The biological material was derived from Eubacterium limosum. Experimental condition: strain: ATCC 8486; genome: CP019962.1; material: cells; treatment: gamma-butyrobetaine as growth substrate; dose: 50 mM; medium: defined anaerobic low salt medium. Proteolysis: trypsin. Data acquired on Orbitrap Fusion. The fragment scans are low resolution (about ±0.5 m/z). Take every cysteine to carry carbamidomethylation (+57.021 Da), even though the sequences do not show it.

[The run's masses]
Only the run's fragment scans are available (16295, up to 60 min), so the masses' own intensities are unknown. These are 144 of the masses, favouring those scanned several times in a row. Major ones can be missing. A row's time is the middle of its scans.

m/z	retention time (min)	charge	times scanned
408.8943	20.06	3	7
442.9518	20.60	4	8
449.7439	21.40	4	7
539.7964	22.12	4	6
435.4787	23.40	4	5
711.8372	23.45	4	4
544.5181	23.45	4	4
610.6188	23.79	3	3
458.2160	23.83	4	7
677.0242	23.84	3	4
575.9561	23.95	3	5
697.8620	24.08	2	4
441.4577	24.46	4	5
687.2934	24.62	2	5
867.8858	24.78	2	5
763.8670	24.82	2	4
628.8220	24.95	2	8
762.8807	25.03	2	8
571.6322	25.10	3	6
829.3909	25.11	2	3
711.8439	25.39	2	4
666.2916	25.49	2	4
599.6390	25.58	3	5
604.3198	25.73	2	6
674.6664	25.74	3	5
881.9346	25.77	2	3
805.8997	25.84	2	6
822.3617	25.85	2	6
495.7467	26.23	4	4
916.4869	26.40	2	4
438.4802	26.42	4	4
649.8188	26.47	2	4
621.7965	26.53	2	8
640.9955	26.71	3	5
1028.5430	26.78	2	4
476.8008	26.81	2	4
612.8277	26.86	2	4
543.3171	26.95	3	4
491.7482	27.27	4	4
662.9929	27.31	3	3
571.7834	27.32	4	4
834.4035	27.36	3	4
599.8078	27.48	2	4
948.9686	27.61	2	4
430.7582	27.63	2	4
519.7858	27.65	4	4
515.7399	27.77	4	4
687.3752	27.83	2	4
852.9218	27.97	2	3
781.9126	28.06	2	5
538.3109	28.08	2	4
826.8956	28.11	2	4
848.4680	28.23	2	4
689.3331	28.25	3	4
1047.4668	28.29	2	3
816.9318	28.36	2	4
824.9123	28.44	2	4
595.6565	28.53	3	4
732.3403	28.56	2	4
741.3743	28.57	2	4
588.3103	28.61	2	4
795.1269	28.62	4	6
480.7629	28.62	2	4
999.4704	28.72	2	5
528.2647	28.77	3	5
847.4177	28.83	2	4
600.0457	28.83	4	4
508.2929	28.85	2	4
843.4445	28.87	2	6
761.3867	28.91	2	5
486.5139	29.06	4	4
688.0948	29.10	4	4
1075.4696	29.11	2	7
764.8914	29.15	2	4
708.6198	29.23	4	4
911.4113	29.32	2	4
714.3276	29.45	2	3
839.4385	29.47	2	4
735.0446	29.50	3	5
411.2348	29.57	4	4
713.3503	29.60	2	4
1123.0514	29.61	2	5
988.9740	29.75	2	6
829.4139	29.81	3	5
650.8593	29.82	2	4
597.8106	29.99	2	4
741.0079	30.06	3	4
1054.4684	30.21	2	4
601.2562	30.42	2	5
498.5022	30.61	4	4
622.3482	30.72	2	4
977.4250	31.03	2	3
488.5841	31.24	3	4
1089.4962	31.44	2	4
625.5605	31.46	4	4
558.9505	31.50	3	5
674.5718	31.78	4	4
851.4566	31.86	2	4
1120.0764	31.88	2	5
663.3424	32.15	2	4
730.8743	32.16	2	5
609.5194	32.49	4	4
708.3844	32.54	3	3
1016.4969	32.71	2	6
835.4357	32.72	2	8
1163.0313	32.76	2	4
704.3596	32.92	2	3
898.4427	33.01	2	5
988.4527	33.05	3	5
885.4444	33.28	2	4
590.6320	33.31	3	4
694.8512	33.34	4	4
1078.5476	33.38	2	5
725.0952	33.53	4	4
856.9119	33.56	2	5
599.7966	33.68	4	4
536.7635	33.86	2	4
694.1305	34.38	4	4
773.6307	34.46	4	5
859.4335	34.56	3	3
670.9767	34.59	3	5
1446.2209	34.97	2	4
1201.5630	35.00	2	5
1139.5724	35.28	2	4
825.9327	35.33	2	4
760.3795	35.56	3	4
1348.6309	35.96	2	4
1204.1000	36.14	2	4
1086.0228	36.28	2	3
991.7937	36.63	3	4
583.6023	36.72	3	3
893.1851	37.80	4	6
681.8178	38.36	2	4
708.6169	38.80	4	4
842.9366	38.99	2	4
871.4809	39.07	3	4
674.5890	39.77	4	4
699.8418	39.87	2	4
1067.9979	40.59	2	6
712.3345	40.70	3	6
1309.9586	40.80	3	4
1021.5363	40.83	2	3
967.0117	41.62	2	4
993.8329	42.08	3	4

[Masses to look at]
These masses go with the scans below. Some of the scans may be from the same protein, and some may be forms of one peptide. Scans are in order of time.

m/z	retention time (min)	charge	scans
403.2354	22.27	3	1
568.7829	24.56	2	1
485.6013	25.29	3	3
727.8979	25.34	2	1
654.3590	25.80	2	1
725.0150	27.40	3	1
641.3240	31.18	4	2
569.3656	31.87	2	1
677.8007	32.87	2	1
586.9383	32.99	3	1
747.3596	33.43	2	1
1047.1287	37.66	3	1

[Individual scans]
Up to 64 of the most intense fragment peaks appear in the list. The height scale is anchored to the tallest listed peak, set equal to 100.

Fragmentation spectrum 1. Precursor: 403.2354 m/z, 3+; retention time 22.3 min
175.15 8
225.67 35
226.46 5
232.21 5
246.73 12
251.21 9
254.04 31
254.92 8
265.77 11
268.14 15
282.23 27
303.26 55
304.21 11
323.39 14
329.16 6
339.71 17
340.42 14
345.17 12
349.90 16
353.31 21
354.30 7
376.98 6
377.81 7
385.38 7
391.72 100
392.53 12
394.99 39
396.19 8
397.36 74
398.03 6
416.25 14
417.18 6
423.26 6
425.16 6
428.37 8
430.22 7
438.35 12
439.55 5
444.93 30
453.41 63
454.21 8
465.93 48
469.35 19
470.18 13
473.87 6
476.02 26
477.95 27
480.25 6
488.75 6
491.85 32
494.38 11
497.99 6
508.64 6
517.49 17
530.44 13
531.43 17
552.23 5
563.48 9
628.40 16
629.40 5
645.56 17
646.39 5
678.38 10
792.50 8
Identified fragments:
- 175.15: y1
- 225.67: b4++
- 254.04: b2
- 265.77: y4++
- 282.23: b5++
- 303.26: y2
- 323.39: y5++
- 339.71: b6++
- 353.31: b3
- 354.30: b3 13C
- 416.25: y3
- 428.37: y7++
- 453.41: b8++
- 477.95: y8++
- 517.49: b9++ or y9-H2O++
- 530.44: y4
- 563.48: b5
- 645.56: y5
- 646.39: y5 13C
- 678.38: b6
- 792.50: b7
Hits:
1) RPVPIDNIQR, 99%

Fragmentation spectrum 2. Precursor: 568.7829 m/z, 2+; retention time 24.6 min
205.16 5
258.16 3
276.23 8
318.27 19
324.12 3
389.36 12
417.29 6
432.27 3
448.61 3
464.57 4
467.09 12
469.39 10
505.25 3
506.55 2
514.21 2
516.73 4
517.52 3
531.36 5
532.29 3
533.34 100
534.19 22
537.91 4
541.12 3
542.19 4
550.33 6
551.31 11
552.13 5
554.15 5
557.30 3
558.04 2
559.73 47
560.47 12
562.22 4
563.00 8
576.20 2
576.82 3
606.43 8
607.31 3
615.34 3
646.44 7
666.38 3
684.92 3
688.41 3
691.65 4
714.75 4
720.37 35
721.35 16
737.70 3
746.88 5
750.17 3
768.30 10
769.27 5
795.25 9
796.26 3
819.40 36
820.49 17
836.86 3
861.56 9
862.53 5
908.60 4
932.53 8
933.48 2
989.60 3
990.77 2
Identified fragments:
- 205.16: b2
- 258.16: y2-H2O
- 276.23: y2
- 318.27: b3
- 389.36: a4
- 417.29: b4
- 467.09: y8++
- 505.25: y4
- 531.36: b5
- 559.73: parent-H2O++
- 606.43: y5
- 607.31: y5 13C
- 615.34: b6-NH3
- 720.37: y6
- 721.35: y6 13C
- 819.40: y7
- 820.49: y7 13C
- 861.56: b8
- 862.53: b8 13C
- 932.53: y8
- 933.48: y8 13C
- 989.60: y9
- 990.77: y9 13C
Hits:
1) FGIVNTNDEK, 99%

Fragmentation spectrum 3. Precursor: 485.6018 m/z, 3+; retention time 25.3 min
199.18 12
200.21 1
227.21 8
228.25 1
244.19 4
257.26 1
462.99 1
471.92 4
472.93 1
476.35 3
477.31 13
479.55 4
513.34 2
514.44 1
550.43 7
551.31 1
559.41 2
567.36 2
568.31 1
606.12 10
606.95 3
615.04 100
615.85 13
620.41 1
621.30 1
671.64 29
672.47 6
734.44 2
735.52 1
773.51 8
Identified fragments:
- 199.18: a2
- 227.21: b2
- 244.19: y2
- 567.36: y5
- 606.12: y10-H2O++ or b10++
- 615.04: y10++
- 671.64: y11++
Hits:
1) ILEFQEKPPEPK, 99%

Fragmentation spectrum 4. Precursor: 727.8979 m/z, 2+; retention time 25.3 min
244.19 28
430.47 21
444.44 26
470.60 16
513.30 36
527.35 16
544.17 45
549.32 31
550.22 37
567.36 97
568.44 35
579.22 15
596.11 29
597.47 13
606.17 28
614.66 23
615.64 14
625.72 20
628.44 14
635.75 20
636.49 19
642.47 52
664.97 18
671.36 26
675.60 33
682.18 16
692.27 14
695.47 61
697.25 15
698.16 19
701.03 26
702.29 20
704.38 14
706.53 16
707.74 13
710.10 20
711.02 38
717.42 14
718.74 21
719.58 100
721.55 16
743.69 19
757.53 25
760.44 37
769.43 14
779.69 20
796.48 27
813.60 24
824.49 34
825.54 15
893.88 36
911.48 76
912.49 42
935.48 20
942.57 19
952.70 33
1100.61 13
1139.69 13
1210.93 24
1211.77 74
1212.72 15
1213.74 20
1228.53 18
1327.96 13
The same neutral mass as scan 3, at another charge and at about the same time. Shared peaks include scan 3's y2, y5 and y11++.
Identified fragments:
- 244.19: y2
- 549.32: y5-H2O
- 550.22: y9++
- 567.36: y5
- 568.44: y5 13C
- 671.36: y11++
- 695.47: y6
- 760.44: b6
- 824.49: y7
- 825.54: y7 13C
- 935.48: y8-NH3
- 952.70: y8
- 1211.77: b10
- 1212.72: b10 13C
- 1228.53: y10
Hits:
1) ILEFQEKPPEPK, 99%

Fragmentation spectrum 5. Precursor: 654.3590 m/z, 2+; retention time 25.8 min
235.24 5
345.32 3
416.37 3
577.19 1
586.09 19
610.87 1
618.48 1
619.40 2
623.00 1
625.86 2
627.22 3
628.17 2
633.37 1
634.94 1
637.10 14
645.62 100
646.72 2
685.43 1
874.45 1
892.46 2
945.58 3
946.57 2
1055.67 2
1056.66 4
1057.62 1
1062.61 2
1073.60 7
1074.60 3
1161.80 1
Identified fragments:
- 235.24: b2
- 345.32: y3
- 416.37: y4
- 586.09: y11++
- 645.62: parent-H2O++
- 874.45: b8-H2O
- 892.46: b8
- 1055.67: y10-H2O
- 1056.66: y10-NH3
- 1057.62: y10-NH3 13C
- 1062.61: b10
- 1073.60: y10
- 1074.60: y10 13C
Hits:
1) HPQFIGPDAVVK, 99%

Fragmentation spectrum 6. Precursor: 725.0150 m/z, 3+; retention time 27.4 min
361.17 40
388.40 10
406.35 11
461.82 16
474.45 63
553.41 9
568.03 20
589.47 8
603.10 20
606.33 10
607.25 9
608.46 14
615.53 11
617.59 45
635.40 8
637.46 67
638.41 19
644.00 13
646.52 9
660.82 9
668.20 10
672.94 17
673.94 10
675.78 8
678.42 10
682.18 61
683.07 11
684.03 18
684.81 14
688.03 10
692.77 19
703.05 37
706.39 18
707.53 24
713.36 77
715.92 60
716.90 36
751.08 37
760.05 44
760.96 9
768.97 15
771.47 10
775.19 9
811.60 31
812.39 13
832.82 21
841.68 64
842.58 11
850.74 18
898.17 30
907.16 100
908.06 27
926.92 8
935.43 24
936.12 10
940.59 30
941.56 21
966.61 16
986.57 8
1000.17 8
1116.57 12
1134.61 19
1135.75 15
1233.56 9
Identified fragments:
- 361.17: y3
- 388.40: b3-H2O
- 406.35: b3
- 474.45: y4
- 568.03: b9++
- 615.53: b5-H2O
- 617.59: b10++
- 637.46: y5
- 638.41: y5 13C
- 682.18: b11++
- 706.39: y12++ or y6-H2O
- 707.53: y6-NH3
- 760.05: b13-H2O++
- 768.97: b13++
- 811.60: y7
- 841.68: b14-H2O++
- 850.74: b14++
- 898.17: b15-H2O++
- 907.16: b15++
- 935.43: b16++
- 940.59: y8
- 941.56: y8 13C
- 1000.17: b17++
- 1134.61: b9
- 1135.75: b9 13C
- 1233.56: b10
Hits:
1) ELYQVEDKEVESSYIGER, 99%

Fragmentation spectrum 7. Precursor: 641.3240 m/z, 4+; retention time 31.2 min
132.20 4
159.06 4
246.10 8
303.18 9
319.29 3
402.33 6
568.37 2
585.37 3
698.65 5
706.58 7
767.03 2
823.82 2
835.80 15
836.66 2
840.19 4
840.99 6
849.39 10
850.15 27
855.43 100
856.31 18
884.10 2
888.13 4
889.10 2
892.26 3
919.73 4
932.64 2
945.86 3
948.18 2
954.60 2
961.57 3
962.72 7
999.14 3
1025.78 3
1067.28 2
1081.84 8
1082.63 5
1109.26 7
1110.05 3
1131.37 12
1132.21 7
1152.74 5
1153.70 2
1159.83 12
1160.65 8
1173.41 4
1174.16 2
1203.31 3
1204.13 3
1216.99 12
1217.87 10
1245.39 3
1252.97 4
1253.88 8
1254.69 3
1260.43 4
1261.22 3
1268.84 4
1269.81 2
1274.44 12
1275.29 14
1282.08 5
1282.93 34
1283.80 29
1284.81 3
Identified fragments:
- 319.29: y3
- 568.37: b11++
- 835.80: y15++
- 892.26: y16++
Hits:
1) NSIVHTGAIIEDGAHLENCIVGSR, 45%

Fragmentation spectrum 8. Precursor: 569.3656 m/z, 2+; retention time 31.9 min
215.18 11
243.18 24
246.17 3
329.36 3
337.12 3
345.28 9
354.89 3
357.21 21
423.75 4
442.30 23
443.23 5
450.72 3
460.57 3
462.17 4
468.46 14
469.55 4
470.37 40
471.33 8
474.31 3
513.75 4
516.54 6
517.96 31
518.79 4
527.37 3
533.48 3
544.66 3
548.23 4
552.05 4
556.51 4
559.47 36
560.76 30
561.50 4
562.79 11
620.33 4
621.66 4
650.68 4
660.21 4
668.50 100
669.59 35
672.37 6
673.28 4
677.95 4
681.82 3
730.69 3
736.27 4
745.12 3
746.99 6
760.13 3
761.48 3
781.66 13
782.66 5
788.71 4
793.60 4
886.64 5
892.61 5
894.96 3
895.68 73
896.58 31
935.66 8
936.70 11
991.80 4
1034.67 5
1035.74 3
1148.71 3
Identified fragments:
- 215.18: a2
- 243.18: b2
- 246.17: y2
- 329.36: a3
- 345.28: y3
- 357.21: b3
- 442.30: a4
- 470.37: b4
- 471.33: b4 13C
- 560.76: parent-H2O++
- 668.50: y6
- 669.59: y6 13C
- 781.66: y7
- 782.66: y7 13C
- 793.60: b7
- 892.61: b8
- 895.68: y8
- 896.58: y8 13C
- 991.80: b9
Hits:
1) IENIPLIVVK, 99%

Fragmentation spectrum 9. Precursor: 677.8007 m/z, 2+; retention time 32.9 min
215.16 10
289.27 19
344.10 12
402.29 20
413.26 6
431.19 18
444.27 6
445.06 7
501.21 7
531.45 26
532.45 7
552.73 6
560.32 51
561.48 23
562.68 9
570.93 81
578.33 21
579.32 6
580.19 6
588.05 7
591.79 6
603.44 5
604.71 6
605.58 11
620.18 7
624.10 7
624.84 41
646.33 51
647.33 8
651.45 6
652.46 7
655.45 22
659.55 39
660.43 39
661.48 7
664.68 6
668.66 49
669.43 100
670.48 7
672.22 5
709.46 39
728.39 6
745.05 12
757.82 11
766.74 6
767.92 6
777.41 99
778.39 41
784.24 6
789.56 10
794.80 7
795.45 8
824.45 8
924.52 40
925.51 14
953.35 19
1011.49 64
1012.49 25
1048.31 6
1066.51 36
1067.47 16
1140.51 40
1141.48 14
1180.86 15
Identified fragments:
- 215.16: b2
- 289.27: y2
- 344.10: b3
- 402.29: y3
- 413.26: b4-H2O
- 431.19: b4
- 531.45: y4
- 532.45: y4 13C
- 560.32: b5-H2O
- 561.48: b5-H2O 13C
- 570.93: y9++
- 578.33: b5
- 579.32: b5 13C
- 646.33: y5
- 647.33: y5 13C
- 668.66: parent-H2O++
- 709.46: b6
- 777.41: y6
- 778.39: y6 13C
- 824.45: b7
- 924.52: y7
- 925.51: y7 13C
- 953.35: b8
- 1011.49: y8
- 1012.49: y8 13C
- 1066.51: b9
- 1067.47: b9 13C
- 1140.51: y9
- 1141.48: y9 13C
Hits:
1) DVESFMDELNR, 99%

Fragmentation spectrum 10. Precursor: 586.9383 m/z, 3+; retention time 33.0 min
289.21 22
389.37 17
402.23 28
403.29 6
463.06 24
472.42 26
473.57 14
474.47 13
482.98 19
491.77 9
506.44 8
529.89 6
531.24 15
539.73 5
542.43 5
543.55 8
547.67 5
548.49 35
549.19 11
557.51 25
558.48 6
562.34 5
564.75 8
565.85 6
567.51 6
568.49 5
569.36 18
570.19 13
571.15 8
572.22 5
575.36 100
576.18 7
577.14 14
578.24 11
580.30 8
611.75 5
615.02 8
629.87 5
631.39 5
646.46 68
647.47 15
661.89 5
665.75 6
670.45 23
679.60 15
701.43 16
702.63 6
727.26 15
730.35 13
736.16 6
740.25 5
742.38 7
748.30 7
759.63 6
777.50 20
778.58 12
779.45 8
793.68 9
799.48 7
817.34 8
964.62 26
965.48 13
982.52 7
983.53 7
Compared with scan 9, this peptide measures about 404.21 Da heavier. The peaks in common include scan 9's y2, y3, y4, y5 and y6. Moved by the same mass: scan 9's b3 to 748.30 (b6 here), b5 to 982.52 (b8 here).
Identified fragments:
- 289.21: y2
- 389.37: y6++
- 402.23: y3
- 403.29: y3 13C
- 463.06: y7++
- 482.98: b8-H2O++
- 491.77: b8++
- 506.44: y8++
- 531.24: y4
- 548.49: b9-H2O++
- 557.51: b9++
- 615.02: b10++
- 646.46: y5
- 647.47: y5 13C
- 670.45: b11-H2O++
- 679.60: b11++
- 730.35: b6-H2O
- 736.16: b12++
- 748.30: b6
- 777.50: y6
- 778.58: y6 13C
- 982.52: b8
Hits:
1) EFKDVESFMDELNR, 99%

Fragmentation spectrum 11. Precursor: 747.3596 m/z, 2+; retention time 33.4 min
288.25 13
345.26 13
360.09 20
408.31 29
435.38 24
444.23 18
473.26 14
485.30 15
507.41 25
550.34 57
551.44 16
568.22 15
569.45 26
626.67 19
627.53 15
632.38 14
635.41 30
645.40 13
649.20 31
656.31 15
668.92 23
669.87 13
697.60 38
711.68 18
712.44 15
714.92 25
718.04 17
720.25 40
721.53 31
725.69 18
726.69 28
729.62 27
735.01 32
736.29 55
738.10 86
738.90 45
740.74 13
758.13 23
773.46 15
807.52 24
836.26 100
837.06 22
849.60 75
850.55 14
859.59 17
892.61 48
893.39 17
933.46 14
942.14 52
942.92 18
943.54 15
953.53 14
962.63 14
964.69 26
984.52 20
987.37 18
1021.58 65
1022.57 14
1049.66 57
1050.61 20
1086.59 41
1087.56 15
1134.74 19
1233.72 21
Identified fragments:
- 360.09: b3
- 408.31: y3
- 473.26: b4
- 507.41: y4
- 632.38: y11++
- 635.41: y5
- 645.40: b6
- 736.29: y6
- 738.10: parent-H2O++
- 849.60: y7
- 850.55: y7 13C
- 859.59: b8
- 964.69: y8
- 987.37: b9
- 1021.58: y9
- 1022.57: y9 13C
- 1086.59: b10
- 1087.56: b10 13C
- 1134.74: y10
- 1233.72: b11
Hits:
1) DDEIGDLTQVFNK, 99%

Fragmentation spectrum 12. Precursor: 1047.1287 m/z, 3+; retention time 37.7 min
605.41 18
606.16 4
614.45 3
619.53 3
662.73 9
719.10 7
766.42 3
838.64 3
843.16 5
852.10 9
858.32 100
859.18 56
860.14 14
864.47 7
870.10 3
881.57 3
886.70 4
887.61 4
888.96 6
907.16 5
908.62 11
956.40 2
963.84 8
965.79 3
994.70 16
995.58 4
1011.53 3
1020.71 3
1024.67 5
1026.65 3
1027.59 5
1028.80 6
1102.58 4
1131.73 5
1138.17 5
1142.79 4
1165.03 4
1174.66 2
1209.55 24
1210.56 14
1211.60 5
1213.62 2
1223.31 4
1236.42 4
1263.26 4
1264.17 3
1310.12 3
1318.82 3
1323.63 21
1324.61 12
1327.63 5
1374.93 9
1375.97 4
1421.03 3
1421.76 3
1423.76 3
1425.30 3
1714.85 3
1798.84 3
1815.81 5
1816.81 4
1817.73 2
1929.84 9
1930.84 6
Identified fragments:
- 605.41: y10++
- 614.45: b6
- 662.73: y11++
- 766.42: y6
- 852.10: b15++
- 864.47: b8
- 881.57: y7
- 908.62: b16++
- 1027.59: b9
- 1138.17: y19++
- 1209.55: y10
- 1210.56: y10 13C
- 1213.62: b11
- 1263.26: y21++
- 1323.63: y11
- 1324.61: y11 13C
- 1327.63: b12
- 1374.93: b24++ or y23-H2O++
- 1798.84: b16-NH3
- 1815.81: b16
- 1816.81: b16 13C
- 1929.84: b17
- 1930.84: b17 13C
Hits:
1) DVGTIQSYYDANM[+15.9949]DLLNPACDFDLTDR via the M+1 peak, 85%
2) DVGTIQSYYDANM[+15.9949]DLLN[+0.9840]PACDFDLTDR, 5%
The 1 Da shift has two readings: isotope or deamidation.

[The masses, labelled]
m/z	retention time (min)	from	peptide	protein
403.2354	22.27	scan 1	RPVPIDNIQR	nrdR
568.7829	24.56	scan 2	FGIVNTNDEK	glgC
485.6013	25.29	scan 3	ILEFQEKPPEPK	glgC
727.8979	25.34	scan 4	ILEFQEKPPEPK	glgC
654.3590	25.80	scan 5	HPQFIGPDAVVK	glgC
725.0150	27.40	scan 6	ELYQVEDKEVESSYIGER	nrdR
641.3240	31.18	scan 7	NSIVHTGAIIEDGAHLENCIVGSR (only a guess)	glgC, if the peptide is right
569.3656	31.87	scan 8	IENIPLIVVK	nrdR
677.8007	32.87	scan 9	DVESFMDELNR	nrdR
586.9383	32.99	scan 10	EFKDVESFMDELNR	nrdR
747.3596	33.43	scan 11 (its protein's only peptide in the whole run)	DDEIGDLTQVFNK	histidine kinase (A0AAC9W3E3) (rests on one peptide)
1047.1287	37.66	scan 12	DVGTIQSYYDANM[+15.9949]DLLNPACDFDLTDR via the M+1 peak	glgC

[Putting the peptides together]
- Scans 1, 6, 8, 9 and 10: 5 peptides of Transcriptional repressor NrdR (nrdR, A0A0U3FXB8). These scans cover residues 44-53, 77-86, 94-111 and 133-146 of its 151 residues.
- Scans 2, 3, 4, 5 and 12: 4 peptides of Glucose-1-phosphate adenylyltransferase (glgC, A0AAC9QTF4). These scans cover residues 164-173, 175-186, 245-271 and 283-294 of its 375 residues. Scan 7 may belong here too.